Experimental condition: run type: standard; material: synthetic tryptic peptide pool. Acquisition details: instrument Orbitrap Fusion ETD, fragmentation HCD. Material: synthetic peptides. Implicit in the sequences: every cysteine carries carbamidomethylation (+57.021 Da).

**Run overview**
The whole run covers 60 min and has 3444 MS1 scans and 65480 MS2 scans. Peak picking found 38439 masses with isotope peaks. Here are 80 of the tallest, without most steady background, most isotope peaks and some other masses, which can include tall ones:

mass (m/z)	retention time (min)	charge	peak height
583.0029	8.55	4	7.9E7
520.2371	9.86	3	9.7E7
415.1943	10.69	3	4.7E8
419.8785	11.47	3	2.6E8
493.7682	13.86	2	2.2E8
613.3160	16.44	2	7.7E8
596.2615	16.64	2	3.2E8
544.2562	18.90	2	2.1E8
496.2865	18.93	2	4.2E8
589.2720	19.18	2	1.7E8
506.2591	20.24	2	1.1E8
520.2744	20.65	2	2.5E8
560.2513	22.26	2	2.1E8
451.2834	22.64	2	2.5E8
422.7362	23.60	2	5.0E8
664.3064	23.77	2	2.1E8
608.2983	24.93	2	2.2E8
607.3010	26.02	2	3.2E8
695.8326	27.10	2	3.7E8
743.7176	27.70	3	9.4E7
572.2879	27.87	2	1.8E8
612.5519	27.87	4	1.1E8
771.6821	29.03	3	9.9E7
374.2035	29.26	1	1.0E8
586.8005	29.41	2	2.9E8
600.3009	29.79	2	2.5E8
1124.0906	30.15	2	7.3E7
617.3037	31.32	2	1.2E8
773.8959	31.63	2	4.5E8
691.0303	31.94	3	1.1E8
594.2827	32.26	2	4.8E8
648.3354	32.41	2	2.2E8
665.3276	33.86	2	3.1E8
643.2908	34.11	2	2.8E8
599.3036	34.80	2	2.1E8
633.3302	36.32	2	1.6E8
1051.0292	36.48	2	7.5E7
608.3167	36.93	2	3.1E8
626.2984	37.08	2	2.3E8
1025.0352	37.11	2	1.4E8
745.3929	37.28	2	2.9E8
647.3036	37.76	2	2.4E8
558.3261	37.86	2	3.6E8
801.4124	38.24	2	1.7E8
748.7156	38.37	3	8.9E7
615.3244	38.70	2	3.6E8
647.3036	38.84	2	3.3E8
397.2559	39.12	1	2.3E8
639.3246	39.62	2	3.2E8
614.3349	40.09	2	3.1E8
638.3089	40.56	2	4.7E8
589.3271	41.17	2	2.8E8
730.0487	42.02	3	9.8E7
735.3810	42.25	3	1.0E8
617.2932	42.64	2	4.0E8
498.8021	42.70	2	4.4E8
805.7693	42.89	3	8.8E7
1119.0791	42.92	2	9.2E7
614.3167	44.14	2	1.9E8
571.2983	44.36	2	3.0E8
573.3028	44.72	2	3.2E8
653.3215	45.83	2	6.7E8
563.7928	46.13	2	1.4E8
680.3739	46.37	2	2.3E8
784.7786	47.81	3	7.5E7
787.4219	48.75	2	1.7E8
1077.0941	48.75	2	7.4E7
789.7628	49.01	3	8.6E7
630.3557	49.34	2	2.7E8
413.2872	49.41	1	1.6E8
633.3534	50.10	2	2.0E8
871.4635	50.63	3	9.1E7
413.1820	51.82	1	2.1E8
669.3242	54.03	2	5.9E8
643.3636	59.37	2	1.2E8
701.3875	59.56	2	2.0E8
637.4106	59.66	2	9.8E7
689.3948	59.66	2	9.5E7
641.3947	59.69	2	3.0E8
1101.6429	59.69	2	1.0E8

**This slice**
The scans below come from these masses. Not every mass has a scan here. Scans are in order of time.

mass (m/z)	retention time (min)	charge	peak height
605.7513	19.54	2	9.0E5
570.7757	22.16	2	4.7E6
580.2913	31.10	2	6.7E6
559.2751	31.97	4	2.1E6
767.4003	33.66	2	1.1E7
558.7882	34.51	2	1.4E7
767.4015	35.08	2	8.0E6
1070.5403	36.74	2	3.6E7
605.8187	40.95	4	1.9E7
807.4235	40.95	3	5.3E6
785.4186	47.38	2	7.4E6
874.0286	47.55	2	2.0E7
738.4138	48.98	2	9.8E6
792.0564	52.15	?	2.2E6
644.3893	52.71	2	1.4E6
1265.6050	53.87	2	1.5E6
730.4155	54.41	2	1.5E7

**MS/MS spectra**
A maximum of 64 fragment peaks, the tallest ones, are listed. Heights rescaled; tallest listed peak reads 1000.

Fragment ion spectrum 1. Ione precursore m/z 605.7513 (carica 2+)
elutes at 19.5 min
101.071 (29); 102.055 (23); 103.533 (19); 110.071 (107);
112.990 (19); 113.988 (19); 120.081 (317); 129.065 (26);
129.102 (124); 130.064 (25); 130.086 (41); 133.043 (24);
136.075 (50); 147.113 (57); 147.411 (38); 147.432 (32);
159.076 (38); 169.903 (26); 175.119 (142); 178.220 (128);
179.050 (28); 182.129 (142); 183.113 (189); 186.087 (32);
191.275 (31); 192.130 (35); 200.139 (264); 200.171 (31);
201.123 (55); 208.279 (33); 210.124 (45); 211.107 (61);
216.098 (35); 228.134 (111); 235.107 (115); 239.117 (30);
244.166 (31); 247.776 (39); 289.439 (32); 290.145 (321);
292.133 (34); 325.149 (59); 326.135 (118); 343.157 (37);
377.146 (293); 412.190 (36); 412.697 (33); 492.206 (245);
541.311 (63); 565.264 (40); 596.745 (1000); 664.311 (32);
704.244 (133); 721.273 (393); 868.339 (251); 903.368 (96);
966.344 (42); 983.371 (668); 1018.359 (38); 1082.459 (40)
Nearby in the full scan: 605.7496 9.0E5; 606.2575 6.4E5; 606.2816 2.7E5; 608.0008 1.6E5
Candidate sequences:
  QVDFNDSDDR (secure, 99%)
Annotation: a1 at 101.071, imm F at 120.081, y1 at 175.119, a2 at 200.139, b2-H2O at 210.124, b2-NH3 at 211.107, b2 at 228.134, y2 at 290.145, b3-H2O at 325.149, b3-NH3 at 326.135, b3 at 343.157, int(DFN) at 377.146, y4 at 492.206, precursor-H2O^2+ at 596.745, y6-NH3 at 704.244, y6 at 721.273, y7 at 868.339, y8-NH3 at 966.344, y8 at 983.371, b9-H2O at 1018.359

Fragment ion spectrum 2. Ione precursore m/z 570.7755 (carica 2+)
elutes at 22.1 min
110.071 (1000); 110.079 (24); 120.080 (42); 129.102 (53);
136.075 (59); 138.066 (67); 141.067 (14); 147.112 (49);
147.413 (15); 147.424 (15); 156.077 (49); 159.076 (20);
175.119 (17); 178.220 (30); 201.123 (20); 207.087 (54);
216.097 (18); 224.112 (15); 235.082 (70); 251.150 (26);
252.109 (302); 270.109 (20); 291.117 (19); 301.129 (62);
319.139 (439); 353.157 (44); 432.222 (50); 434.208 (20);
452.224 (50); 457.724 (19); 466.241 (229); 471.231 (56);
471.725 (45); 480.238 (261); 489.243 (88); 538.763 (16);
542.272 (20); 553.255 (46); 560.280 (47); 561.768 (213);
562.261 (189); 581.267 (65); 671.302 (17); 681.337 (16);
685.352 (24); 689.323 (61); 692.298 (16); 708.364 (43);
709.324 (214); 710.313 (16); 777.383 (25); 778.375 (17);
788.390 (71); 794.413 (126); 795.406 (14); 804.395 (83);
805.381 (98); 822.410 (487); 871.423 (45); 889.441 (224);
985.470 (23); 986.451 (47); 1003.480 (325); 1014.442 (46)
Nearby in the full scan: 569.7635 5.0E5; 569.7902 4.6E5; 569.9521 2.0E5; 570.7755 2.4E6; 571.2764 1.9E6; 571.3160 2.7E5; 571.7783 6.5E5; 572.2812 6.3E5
Candidate sequences:
  HNTVEQLHY (secure, 99%)
Annotation: imm H at 110.071, imm Y at 136.075, int(TV) at 201.123, int(NT) at 216.097, a2 at 224.112, b2-NH3 at 235.082, int(LH) at 251.150, b2 at 252.109, y2-H2O at 301.129, y2 at 319.139, b3 at 353.157, y3 at 432.222, b4-H2O at 434.208, b4 at 452.224, b8-H2O^2+ at 471.231, b8-NH3^2+ at 471.725, b8^2+ at 480.238, y4-H2O at 542.272, y4 at 560.280, precursor-H2O^2+ at 561.768, precursor-NH3^2+ at 562.261, b5 at 581.267, a6 at 681.337, y5 at 689.323, b6-NH3 at 692.298, b6 at 709.324, y6 at 788.390, a7 at 794.413, a7 iso1 at 795.406, b7-H2O at 804.395, b7-NH3 at 805.381, b7 at 822.410, y7-H2O at 871.423, y7 at 889.441, y8-H2O at 985.470, y8-NH3 at 986.451, y8 at 1003.480

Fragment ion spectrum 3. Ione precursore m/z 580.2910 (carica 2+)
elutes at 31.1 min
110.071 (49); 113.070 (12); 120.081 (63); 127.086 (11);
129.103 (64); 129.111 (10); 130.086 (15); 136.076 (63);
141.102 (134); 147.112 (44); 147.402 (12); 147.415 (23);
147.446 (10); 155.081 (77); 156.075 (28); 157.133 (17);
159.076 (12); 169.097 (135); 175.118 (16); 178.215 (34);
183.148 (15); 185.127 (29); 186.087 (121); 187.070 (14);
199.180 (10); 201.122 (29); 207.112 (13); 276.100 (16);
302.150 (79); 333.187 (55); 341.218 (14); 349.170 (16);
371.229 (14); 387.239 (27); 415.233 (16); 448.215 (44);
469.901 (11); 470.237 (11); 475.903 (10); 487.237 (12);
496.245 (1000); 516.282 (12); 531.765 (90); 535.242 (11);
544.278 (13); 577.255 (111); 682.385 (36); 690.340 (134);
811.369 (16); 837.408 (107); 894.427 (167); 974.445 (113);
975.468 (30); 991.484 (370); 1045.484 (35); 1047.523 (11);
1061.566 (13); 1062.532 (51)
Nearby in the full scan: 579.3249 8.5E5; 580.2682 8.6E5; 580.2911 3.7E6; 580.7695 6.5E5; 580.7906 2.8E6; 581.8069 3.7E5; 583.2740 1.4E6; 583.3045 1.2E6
Candidate sequences: no peptide assigned

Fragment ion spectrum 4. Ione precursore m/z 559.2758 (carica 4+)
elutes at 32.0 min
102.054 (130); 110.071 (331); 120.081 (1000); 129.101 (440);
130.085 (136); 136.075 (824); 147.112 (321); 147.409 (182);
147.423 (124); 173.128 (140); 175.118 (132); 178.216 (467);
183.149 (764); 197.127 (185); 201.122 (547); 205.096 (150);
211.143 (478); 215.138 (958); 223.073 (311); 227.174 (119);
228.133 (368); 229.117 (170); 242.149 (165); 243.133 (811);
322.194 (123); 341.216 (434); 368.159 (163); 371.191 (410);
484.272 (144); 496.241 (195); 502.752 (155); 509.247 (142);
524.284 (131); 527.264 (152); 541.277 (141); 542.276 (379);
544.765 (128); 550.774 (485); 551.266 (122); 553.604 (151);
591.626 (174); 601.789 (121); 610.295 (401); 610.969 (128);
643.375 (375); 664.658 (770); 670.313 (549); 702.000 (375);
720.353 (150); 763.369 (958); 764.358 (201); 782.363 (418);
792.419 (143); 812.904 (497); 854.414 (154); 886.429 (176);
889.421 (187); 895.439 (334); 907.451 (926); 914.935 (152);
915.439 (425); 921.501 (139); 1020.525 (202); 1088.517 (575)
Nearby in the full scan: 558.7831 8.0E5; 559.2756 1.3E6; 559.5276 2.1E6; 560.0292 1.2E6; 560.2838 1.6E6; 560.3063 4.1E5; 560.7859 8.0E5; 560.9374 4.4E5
Candidate sequences:
  LEYGFVSVHNPHACVYVSR (secure, 99%)
Annotation: imm E at 102.054, imm H at 110.071, imm F at 120.081, imm Y at 136.075, y1 at 175.118, int(GF) at 205.096, a2 at 215.138, b2 at 243.133, int(YGF) at 368.159, y8^2+ at 496.241, y13^3+ at 509.247, y4 at 524.284, y14^3+ at 542.276, y9^2+ at 544.765, y10^2+ at 601.789, b5 at 610.295, y17^3+ at 664.658, y11^2+ at 670.313, y13^2+ at 763.369, y14^2+ at 812.904, y7 at 854.414, y15^2+ at 886.429, b8 at 895.439, y16^2+ at 914.935, y9 at 1088.517

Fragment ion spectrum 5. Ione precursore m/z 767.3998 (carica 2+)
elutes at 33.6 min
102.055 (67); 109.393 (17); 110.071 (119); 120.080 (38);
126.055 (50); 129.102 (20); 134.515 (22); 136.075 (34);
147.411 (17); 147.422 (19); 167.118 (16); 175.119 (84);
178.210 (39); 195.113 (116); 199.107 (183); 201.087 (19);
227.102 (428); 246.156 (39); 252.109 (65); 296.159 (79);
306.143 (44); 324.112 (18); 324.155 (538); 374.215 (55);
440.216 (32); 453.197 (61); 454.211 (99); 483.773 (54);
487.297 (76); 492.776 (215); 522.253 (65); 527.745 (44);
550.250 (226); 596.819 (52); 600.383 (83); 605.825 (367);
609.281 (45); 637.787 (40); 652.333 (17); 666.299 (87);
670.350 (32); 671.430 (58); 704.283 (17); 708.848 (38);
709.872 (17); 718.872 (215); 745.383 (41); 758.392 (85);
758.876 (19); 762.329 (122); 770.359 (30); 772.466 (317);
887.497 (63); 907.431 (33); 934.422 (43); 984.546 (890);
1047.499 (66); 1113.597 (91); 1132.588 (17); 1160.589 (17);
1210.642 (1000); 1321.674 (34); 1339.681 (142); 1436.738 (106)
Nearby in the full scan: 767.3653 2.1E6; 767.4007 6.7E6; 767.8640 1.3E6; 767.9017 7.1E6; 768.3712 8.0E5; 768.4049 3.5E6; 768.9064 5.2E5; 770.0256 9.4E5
Candidate sequences:
  PPEPEPDTALLQAR (secure, 99%)
Annotation: imm E at 102.055, a2 at 167.118, y1 at 175.119, b2 at 195.113, int(PE-CO) at 199.107, int(PE) at 227.102, y2 at 246.156, a3 at 296.159, b3-H2O at 306.143, b3 at 324.155, y3 at 374.215, int(PEPE) at 453.197, y9-H2O^2+ at 483.773, y4 at 487.297, y9^2+ at 492.776, a5 at 522.253, b5 at 550.250, y11-H2O^2+ at 596.819, y5 at 600.383, y11^2+ at 605.825, y12^2+ at 670.350, y13-H2O^2+ at 709.872, y13^2+ at 718.872, precursor-H2O^2+ at 758.392, b7 at 762.329, y7 at 772.466, y8 at 887.497, b9 at 934.422, y9 at 984.546, b10 at 1047.499, y10 at 1113.597, a11 at 1132.588, b11 at 1160.589, y11 at 1210.642, y12-H2O at 1321.674, y12 at 1339.681, y13 at 1436.738

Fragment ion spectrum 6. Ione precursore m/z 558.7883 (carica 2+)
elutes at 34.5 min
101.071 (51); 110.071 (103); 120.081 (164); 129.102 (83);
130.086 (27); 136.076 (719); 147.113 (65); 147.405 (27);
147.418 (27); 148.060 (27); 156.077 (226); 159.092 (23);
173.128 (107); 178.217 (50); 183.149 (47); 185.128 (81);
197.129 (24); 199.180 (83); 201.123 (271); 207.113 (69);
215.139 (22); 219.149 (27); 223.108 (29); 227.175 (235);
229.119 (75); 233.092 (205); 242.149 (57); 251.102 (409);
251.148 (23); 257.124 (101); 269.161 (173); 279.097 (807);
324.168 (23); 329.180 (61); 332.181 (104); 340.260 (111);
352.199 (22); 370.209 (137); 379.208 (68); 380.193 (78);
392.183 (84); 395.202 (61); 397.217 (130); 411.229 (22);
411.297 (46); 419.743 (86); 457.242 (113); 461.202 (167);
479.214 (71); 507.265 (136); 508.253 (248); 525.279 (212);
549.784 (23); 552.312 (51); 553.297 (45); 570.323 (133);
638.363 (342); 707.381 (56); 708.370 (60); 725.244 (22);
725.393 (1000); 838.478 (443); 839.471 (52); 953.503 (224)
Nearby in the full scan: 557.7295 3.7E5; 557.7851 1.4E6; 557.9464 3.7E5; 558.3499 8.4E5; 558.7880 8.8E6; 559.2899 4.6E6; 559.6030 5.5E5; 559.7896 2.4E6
Candidate sequences:
  YDISIQQLH (secure, 99%)
Annotation: imm Q at 101.071, imm H at 110.071, imm Y at 136.076, y1 at 156.077, int(IS-CO) at 173.128, int(IS) at 201.123, int(DI) at 229.119, int(IQ) at 242.149, a2 at 251.102, y2-H2O at 251.148, int(QQ) at 257.124, y2 at 269.161, b2 at 279.097, int(SIQ) at 329.180, int(IQQ) at 370.209, y3-H2O at 379.208, y3-NH3 at 380.193, b3 at 392.183, y3 at 397.217, y7-NH3^2+ at 411.229, y7^2+ at 419.743, int(SIQQ) at 457.242, b4-H2O at 461.202, b4 at 479.214, y4-H2O at 507.265, y4-NH3 at 508.253, y4 at 525.279, precursor-H2O^2+ at 549.784, y5 at 638.363, y6-H2O at 707.381, y6-NH3 at 708.370, y6 at 725.393, y7 at 838.478, y7 iso1 at 839.471, y8 at 953.503

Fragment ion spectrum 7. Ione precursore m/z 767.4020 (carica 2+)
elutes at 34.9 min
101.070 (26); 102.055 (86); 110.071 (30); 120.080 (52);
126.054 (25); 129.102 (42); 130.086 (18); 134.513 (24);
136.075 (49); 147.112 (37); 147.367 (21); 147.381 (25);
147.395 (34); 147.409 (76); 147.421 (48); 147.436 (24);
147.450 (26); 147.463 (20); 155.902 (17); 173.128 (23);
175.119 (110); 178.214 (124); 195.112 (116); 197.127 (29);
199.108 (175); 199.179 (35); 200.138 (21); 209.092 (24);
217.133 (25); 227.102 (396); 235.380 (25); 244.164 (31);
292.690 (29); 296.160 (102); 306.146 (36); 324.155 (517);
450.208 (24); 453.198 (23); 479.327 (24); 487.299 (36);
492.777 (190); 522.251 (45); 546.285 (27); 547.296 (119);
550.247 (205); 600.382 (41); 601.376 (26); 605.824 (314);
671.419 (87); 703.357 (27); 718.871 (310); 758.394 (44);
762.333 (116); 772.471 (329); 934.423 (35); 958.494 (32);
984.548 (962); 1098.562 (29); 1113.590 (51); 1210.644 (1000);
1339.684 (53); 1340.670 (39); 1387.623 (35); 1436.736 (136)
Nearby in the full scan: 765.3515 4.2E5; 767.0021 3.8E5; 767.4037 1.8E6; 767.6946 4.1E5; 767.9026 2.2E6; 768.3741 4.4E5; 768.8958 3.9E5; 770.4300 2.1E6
The same precursor as scan 5. Recurring here: scan 5's y9, y9^2+, y10, y11, y11^2+, y12, y13 and y13^2+.
Candidate sequences:
  PPEPEPDTALLQAR (secure, 99%)
Annotation: imm Q at 101.070, imm E at 102.055, y1 at 175.119, b2 at 195.112, int(PE-CO) at 199.108, int(PE-H2O) at 209.092, int(PE) at 227.102, a3 at 296.160, b3-H2O at 306.146, b3 at 324.155, int(PEPE) at 453.198, y4 at 487.299, y9^2+ at 492.777, a5 at 522.251, b5 at 550.247, y5 at 600.382, y5 iso1 at 601.376, y11^2+ at 605.824, y6 at 671.419, y13^2+ at 718.871, precursor-H2O^2+ at 758.394, b7 at 762.333, y7 at 772.471, b9 at 934.423, y9 at 984.548, y10 at 1113.590, y11 at 1210.644, y12 at 1339.684, y12 iso1 at 1340.670, y13 at 1436.736

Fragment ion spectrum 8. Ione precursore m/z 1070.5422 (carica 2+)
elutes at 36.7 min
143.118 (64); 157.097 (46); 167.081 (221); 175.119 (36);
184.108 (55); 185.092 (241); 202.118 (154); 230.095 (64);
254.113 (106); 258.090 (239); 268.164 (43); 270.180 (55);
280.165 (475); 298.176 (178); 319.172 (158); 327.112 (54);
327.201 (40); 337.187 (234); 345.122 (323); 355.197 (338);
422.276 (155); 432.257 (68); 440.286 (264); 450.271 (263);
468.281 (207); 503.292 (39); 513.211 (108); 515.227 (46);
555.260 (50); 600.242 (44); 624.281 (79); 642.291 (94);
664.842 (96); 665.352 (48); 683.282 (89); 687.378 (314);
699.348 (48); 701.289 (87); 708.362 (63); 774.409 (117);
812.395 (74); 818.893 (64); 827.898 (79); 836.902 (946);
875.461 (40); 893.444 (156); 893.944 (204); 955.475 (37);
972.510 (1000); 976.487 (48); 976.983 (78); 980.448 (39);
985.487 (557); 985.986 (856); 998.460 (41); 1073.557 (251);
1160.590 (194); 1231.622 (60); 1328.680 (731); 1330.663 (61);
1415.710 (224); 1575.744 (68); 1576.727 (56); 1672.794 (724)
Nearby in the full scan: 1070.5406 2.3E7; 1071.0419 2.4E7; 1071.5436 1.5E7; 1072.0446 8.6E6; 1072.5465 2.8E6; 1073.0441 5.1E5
Candidate sequences:
  GIPSLPCSPASTPTSPSALGSR (secure, 99%)
Annotation: a2 at 143.118, int(PS-CO) at 157.097, int(PS-H2O) at 167.081, y1 at 175.119, int(PS) at 185.092, int(PC-CO) at 230.095, int(PC) at 258.090, b3 at 268.164, int(IPS-H2O) at 280.165, int(IPS) at 298.176, y3 at 319.172, int(PCS-H2O) at 327.112, a4 at 327.201, b4-H2O at 337.187, int(PCS) at 345.122, b4 at 355.197, y4 at 432.257, a5 at 440.286, b5-H2O at 450.271, b5 at 468.281, y5 at 503.292, int(PCSPA) at 513.211, int(PSLPC) at 555.260, int(PCSPAS) at 600.242, int(PSLPCS) at 642.291, y14^2+ at 664.842, y14^2+ iso1 at 665.352, y7 at 687.378, y15-H2O^2+ at 699.348, y15^2+ at 708.362, y8 at 774.409, b8 at 812.395, y17-H2O^2+ at 827.898, y17^2+ at 836.902, y9 at 875.461, y18^2+ at 893.444, y18^2+ iso1 at 893.944, y10-NH3 at 955.475, y10 at 972.510, y20-H2O^2+ at 976.487, y20-H2O^2+ iso1 at 976.983, y20^2+ at 985.487, y20^2+ iso1 at 985.986, y11 at 1073.557, y12 at 1160.590, y13 at 1231.622, y14 at 1328.680, y15 at 1415.710, y16 at 1575.744, y16 iso1 at 1576.727, y17 at 1672.794

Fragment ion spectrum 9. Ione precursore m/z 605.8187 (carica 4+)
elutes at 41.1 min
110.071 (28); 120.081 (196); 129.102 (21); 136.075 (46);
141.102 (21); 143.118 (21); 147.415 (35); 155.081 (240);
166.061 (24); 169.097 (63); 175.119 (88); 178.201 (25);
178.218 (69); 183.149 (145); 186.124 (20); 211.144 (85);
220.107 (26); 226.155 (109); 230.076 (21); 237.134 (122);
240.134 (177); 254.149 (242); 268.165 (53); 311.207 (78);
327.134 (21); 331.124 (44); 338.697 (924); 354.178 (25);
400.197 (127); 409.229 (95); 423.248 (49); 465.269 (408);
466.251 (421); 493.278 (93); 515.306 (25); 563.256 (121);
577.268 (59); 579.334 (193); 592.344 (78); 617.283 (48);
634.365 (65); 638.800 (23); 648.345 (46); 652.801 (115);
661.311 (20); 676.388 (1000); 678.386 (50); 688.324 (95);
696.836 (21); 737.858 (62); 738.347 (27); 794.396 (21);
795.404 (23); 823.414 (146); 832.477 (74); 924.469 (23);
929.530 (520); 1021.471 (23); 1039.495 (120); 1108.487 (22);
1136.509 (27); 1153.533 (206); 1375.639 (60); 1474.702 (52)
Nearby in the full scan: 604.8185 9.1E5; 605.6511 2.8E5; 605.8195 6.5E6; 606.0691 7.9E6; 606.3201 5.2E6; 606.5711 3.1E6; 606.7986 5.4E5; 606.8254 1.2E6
Candidate sequences:
  VHYYIFTDNPAAVPGVPLGPHR (secure, 99%)
Annotation: imm H at 110.071, imm F at 120.081, imm Y at 136.075, int(PA-CO) at 141.102, int(PG) at 155.081, int(PA) at 169.097, y1 at 175.119, int(PL-CO) at 183.149, int(PL) at 211.144, int(DN) at 230.076, b2 at 237.134, int(PAA) at 240.134, int(VPG) at 254.149, int(AVP) at 268.165, int(YY) at 327.134, int(TDN) at 331.124, y6^2+ at 338.697, int(NPAA) at 354.178, b3 at 400.197, y3 at 409.229, y13^3+ at 423.248, y9^2+ at 465.269, y4 at 466.251, int(PAAVPG) at 493.278, b4 at 563.256, b9^2+ at 577.268, y5 at 579.334, b10-NH3^2+ at 617.283, y13^2+ at 634.365, b11-NH3^2+ at 652.801, b11^2+ at 661.311, y6 at 676.388, b12-NH3^2+ at 688.324, b12^2+ at 696.836, b13-NH3^2+ at 737.858, b13-NH3^2+ iso1 at 738.347, b6 at 823.414, y8 at 832.477, b7 at 924.469, y9 at 929.530, b8-H2O at 1021.471, b8 at 1039.495, b9-NH3 at 1136.509, b9 at 1153.533, b12-NH3 at 1375.639, b13-NH3 at 1474.702

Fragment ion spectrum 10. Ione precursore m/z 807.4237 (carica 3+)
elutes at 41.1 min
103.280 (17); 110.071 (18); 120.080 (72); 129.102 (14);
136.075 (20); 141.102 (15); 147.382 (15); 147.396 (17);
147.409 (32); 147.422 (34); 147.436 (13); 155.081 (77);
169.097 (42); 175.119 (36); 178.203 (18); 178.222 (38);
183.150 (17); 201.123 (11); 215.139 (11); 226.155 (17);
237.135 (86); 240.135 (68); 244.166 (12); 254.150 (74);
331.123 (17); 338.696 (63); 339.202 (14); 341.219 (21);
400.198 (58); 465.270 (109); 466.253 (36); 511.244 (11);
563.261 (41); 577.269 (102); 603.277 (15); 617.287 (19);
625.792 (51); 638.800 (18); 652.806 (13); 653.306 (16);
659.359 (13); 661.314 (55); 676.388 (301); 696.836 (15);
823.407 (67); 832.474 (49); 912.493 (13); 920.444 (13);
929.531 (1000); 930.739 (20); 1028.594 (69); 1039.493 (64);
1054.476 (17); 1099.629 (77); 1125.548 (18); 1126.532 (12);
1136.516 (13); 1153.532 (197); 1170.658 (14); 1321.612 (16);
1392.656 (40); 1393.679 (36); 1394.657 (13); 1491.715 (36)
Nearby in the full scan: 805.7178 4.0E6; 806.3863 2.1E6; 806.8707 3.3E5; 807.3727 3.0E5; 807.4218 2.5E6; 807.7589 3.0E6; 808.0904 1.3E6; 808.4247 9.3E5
Same neutral mass as scan 9, at another charge and at about the same time. The peaks in common include scan 9's b12^2+, y1, y4, y6, y6^2+, y8, y9 and y9^2+.
Candidate sequences:
  VHYYIFTDNPAAVPGVPLGPHR (secure, 99%)
Annotation: imm H at 110.071, imm F at 120.080, imm Y at 136.075, int(PA-CO) at 141.102, int(PG) at 155.081, int(PA) at 169.097, y1 at 175.119, b2 at 237.135, int(PAA) at 240.135, int(VPG) at 254.150, int(TDN) at 331.123, y6^2+ at 338.696, int(PAAV) at 339.202, b3 at 400.198, y9^2+ at 465.270, y4 at 466.253, b8-H2O^2+ at 511.244, b4 at 563.261, b9^2+ at 577.269, b10-NH3^2+ at 617.287, b10^2+ at 625.792, b11-NH3^2+ at 652.806, b11-NH3^2+ iso1 at 653.306, y6-NH3 at 659.359, b11^2+ at 661.314, y6 at 676.388, b12^2+ at 696.836, b6 at 823.407, y8 at 832.474, y9-NH3 at 912.493, y9 at 929.531, y10 at 1028.594, b8 at 1039.493, y11 at 1099.629, a9 at 1125.548, b9-NH3 at 1136.516, b9 at 1153.532, y12 at 1170.658, b11 at 1321.612, b12 at 1392.656, b12 iso1 at 1393.679, b13 at 1491.715

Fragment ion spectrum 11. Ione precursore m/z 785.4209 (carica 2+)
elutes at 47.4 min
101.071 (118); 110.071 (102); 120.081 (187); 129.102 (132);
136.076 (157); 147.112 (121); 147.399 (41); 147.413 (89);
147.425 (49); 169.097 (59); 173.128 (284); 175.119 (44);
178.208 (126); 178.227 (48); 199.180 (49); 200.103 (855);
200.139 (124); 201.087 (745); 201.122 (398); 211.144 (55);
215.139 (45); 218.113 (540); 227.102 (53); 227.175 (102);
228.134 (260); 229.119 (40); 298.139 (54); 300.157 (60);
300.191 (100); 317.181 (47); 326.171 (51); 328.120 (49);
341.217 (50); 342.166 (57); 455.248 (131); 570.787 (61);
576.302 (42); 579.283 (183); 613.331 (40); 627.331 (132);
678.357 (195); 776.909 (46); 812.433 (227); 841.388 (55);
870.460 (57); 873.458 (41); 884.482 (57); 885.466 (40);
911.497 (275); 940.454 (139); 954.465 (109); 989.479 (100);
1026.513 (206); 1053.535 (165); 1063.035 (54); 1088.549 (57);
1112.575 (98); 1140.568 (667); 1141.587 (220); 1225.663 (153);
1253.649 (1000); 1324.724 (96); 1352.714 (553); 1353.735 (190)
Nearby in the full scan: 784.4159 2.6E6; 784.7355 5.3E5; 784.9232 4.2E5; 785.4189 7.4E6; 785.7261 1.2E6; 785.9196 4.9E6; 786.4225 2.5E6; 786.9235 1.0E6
Candidate sequences:
  SLVEFVHVDNLVQA (secure, 99%)
Annotation: imm Q at 101.071, imm H at 110.071, imm F at 120.081, a2 at 173.128, y2-H2O at 200.103, int(NL-CO) at 200.139, y2-NH3 at 201.087, b2 at 201.122, y2 at 218.113, int(NL) at 228.134, int(VE) at 229.119, y3-NH3 at 300.157, b3 at 300.191, y3 at 317.181, int(LVQ) at 341.217, b10^2+ at 570.787, b5 at 576.302, b11^2+ at 627.331, precursor-NH3^2+ at 776.909, b7 at 812.433, b8 at 911.497, a10 at 1112.575, b10 at 1140.568, b10 iso1 at 1141.587, a11 at 1225.663, b11 at 1253.649, a12 at 1324.724, b12 at 1352.714, b12 iso1 at 1353.735

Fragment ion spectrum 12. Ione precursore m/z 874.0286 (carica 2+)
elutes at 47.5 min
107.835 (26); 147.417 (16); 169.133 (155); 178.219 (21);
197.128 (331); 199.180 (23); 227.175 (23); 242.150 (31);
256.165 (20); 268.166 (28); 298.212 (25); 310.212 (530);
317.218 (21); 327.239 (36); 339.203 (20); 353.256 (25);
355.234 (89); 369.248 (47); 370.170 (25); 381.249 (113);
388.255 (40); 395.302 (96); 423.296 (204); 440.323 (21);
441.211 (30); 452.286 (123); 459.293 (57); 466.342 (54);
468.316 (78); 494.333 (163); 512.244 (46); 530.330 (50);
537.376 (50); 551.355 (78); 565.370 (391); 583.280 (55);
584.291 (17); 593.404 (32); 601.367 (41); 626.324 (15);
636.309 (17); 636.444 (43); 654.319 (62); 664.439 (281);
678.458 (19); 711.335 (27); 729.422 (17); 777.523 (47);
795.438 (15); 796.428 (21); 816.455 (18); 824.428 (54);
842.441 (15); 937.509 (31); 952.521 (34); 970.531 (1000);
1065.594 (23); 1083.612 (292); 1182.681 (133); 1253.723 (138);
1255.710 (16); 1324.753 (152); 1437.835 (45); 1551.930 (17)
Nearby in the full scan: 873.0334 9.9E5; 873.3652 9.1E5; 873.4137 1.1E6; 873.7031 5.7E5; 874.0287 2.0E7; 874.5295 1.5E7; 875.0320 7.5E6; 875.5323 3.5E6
Candidate sequences:
  PVLIAAVIPGSQAAAAGLK (secure, 99%)
Annotation: a2 at 169.133, b2 at 197.128, int(LI-CO) at 199.180, int(LI) at 227.175, int(AAV) at 242.150, int(IAA) at 256.165, int(IPG) at 268.166, int(LIA) at 298.212, b3 at 310.212, y3 at 317.218, int(IAAV) at 355.234, int(LIAA) at 369.248, int(PGSQ) at 370.170, int(AVIP) at 381.249, y4 at 388.255, a4 at 395.302, b4 at 423.296, int(PGSQA) at 441.211, y5 at 459.293, a5 at 466.342, b5 at 494.333, int(PGSQAA) at 512.244, y6 at 530.330, a6 at 537.376, b6 at 565.370, y7 at 601.367, a7 at 636.444, b7 at 664.439, y8 at 729.422, b8 at 777.523, y9 at 816.455, y11-H2O at 952.521, y11 at 970.531, y12-H2O at 1065.594, y12 at 1083.612, y13 at 1182.681, y14 at 1253.723, y15 at 1324.753, y16 at 1437.835

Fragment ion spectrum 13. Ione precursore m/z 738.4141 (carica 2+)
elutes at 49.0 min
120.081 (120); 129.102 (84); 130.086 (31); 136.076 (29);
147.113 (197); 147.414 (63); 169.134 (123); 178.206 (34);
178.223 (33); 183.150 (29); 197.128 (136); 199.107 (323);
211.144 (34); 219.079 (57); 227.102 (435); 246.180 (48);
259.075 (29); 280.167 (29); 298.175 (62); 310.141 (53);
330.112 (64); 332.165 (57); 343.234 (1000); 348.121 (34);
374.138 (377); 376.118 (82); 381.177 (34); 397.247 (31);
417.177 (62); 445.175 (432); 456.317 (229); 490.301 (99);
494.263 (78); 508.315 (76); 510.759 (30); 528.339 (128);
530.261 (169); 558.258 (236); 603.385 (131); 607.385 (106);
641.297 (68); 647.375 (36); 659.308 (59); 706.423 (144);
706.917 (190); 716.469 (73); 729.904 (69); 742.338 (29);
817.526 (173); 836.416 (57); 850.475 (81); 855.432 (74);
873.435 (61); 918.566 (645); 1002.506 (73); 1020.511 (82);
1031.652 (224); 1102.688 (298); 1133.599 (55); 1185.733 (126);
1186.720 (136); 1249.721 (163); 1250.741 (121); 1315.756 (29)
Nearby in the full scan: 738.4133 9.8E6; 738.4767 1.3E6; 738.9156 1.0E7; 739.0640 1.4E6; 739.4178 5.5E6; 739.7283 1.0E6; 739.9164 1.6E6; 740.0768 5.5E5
Candidate sequences:
  PEM[Oxidation]AITTLFLPVK (secure, 99%)
Annotation: imm F at 120.081, y1-H2O at 129.102, y1-NH3 at 130.086, y1 at 147.113, int(PV-CO) at 169.134, int(LP-CO) at 183.150, int(PV) at 197.128, a2 at 199.107, int(LP) at 211.144, int(M[Oxidation]A) at 219.079, b2 at 227.102, y2 at 246.180, b3-CH4SO at 310.141, int(EM[Oxidation]A-H2O) at 330.112, int(M[Oxidation]AI) at 332.165, y3 at 343.234, int(EM[Oxidation]A) at 348.121, b3 at 374.138, b4-CH4SO at 381.177, a4 at 417.177, b4 at 445.175, y4 at 456.317, b5-CH4SO at 494.263, a5 at 530.261, b5 at 558.258, y5 at 603.385, b6-H2O at 641.297, b6 at 659.308, precursor-CH4SO^2+ at 706.423, precursor-CH4SO^2+ iso1 at 706.917, y6 at 716.469, precursor-NH3^2+ at 729.904, b7-H2O at 742.338, y7 at 817.526, b8-H2O at 855.432, b8 at 873.435, y8 at 918.566, b9-H2O at 1002.506, b9 at 1020.511, y9 at 1031.652, y10 at 1102.688, b10 at 1133.599, y11-CH4SO at 1185.733, y11-CH4SO iso1 at 1186.720, y11 at 1249.721, y11 iso1 at 1250.741

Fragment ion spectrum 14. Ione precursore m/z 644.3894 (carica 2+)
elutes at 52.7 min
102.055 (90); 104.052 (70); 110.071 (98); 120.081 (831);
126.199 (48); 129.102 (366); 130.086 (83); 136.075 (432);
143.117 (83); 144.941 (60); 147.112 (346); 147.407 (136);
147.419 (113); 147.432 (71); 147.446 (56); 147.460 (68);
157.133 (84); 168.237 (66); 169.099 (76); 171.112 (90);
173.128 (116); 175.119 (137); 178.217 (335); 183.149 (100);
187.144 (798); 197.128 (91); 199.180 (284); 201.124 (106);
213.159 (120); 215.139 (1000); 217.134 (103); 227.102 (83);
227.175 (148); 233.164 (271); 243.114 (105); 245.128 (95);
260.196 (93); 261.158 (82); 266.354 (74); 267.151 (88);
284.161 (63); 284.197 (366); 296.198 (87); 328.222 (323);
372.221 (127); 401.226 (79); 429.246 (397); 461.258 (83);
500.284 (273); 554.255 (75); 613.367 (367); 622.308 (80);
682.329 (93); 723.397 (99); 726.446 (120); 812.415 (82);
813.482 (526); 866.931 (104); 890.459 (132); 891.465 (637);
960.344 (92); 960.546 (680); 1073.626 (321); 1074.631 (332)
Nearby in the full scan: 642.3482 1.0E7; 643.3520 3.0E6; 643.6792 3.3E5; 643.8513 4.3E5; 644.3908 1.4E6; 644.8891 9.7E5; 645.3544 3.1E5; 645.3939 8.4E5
Candidate sequences:
  TLLFSLLAGPQK (secure, 99%)
Annotation: imm F at 120.081, y1-H2O at 129.102, y1-NH3 at 130.086, y1 at 147.112, int(SL-CO) at 173.128, a2 at 187.144, b2-H2O at 197.128, int(LL-CO) at 199.180, int(SL) at 201.124, b2 at 215.139, int(LL) at 227.175, int(LF-CO) at 233.164, int(LF) at 261.158, b3 at 328.222, y3 at 372.221, y4 at 429.246, y5 at 500.284, y6 at 613.367, y7 at 726.446, y8 at 813.482, y9 at 960.546, y10 at 1073.626, y10 iso1 at 1074.631

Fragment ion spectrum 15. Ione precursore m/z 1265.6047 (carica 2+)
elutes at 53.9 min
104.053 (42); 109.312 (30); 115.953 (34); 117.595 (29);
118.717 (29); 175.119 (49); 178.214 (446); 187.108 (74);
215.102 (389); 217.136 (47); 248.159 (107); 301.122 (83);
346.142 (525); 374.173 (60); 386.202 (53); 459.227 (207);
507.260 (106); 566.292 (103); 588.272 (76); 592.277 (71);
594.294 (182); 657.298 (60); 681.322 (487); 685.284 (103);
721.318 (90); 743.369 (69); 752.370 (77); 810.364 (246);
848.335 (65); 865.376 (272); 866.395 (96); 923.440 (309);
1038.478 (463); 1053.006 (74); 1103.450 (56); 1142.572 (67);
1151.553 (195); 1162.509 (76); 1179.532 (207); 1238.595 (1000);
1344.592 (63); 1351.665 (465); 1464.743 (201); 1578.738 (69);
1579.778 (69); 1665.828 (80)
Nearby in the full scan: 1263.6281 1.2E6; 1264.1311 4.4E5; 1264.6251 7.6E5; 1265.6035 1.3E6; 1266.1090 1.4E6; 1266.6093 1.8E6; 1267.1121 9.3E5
Candidate sequences:
  DVMLENYSNLISLDLESSCVTK (secure, 99%)
Annotation: imm M at 104.053, a2 at 187.108, b2 at 215.102, y2 at 248.159, b3 at 346.142, int(MLE) at 374.173, b4 at 459.227, y4 at 507.260, b5 at 588.272, y5 at 594.294, y6 at 681.322, b6-NH3 at 685.284, y7 at 810.364, b7-NH3 at 848.335, b7 at 865.376, y8 at 923.440, y9 at 1038.478, y10 at 1151.553, b10-NH3 at 1162.509, b10 at 1179.532, y11 at 1238.595, y12 at 1351.665, y13 at 1464.743, y15 at 1665.828

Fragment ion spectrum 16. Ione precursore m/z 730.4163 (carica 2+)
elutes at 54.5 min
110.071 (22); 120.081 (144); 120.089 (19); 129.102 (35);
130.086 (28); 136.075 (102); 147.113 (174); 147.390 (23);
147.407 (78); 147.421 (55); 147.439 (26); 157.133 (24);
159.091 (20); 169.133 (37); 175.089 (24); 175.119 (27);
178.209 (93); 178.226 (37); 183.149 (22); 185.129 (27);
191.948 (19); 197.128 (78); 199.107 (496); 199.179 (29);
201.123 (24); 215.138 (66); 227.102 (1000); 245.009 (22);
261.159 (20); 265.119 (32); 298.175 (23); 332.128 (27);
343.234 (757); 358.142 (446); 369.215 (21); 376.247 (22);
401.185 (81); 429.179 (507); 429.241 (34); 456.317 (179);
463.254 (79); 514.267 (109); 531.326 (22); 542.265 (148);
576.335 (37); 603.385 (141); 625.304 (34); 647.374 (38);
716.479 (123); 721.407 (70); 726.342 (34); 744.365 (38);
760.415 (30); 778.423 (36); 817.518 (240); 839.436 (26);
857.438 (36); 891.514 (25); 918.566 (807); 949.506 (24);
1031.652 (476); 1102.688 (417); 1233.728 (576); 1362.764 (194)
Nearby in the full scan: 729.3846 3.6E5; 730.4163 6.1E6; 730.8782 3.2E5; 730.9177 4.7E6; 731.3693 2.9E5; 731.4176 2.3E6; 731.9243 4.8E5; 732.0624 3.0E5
Compared with scan 13, the neutral mass is about 16.00 Da lighter. The peaks in common include scan 13's y3, y4, y5, y6, y7, y8, y9 and y10. Shifted by that mass: that scan's b3 to 358.142, b4 to 429.179, b5 to 542.265, b8 to 857.438, y11 to 1233.728.
Candidate sequences:
  PEMAITTLFLPVK (secure, 99%)
Annotation: imm F at 120.081, y1-H2O at 129.102, y1-NH3 at 130.086, y1 at 147.113, int(AI-CO) at 157.133, int(PV-CO) at 169.133, int(AI) at 185.129, int(PV) at 197.128, a2 at 199.107, int(IT) at 215.138, b2 at 227.102, int(LF) at 261.159, int(EMA) at 332.128, y3 at 343.234, b3 at 358.142, a4 at 401.185, b4 at 429.179, y4 at 456.317, int(TTLF) at 463.254, a5 at 514.267, b5 at 542.265, y5 at 603.385, b6-H2O at 625.304, y6 at 716.479, precursor-H2O^2+ at 721.407, b7-H2O at 726.342, b7 at 744.365, y7 at 817.518, b8-H2O at 839.436, b8 at 857.438, y8 at 918.566, y9 at 1031.652, y10 at 1102.688, y11 at 1233.728, y12 at 1362.764

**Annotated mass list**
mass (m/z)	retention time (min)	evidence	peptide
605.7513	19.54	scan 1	QVDFNDSDDR
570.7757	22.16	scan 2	HNTVEQLHY
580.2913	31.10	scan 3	unknown
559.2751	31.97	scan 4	LEYGFVSVHNPHACVYVSR
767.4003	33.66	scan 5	PPEPEPDTALLQAR
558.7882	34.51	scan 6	YDISIQQLH
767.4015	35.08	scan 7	PPEPEPDTALLQAR
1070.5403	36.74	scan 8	GIPSLPCSPASTPTSPSALGSR
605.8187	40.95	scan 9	VHYYIFTDNPAAVPGVPLGPHR
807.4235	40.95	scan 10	VHYYIFTDNPAAVPGVPLGPHR
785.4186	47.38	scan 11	SLVEFVHVDNLVQA
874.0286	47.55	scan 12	PVLIAAVIPGSQAAAAGLK
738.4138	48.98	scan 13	PEM[Oxidation]AITTLFLPVK
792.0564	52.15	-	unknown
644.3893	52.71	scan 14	TLLFSLLAGPQK
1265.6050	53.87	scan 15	DVMLENYSNLISLDLESSCVTK
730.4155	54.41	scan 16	PEMAITTLFLPVK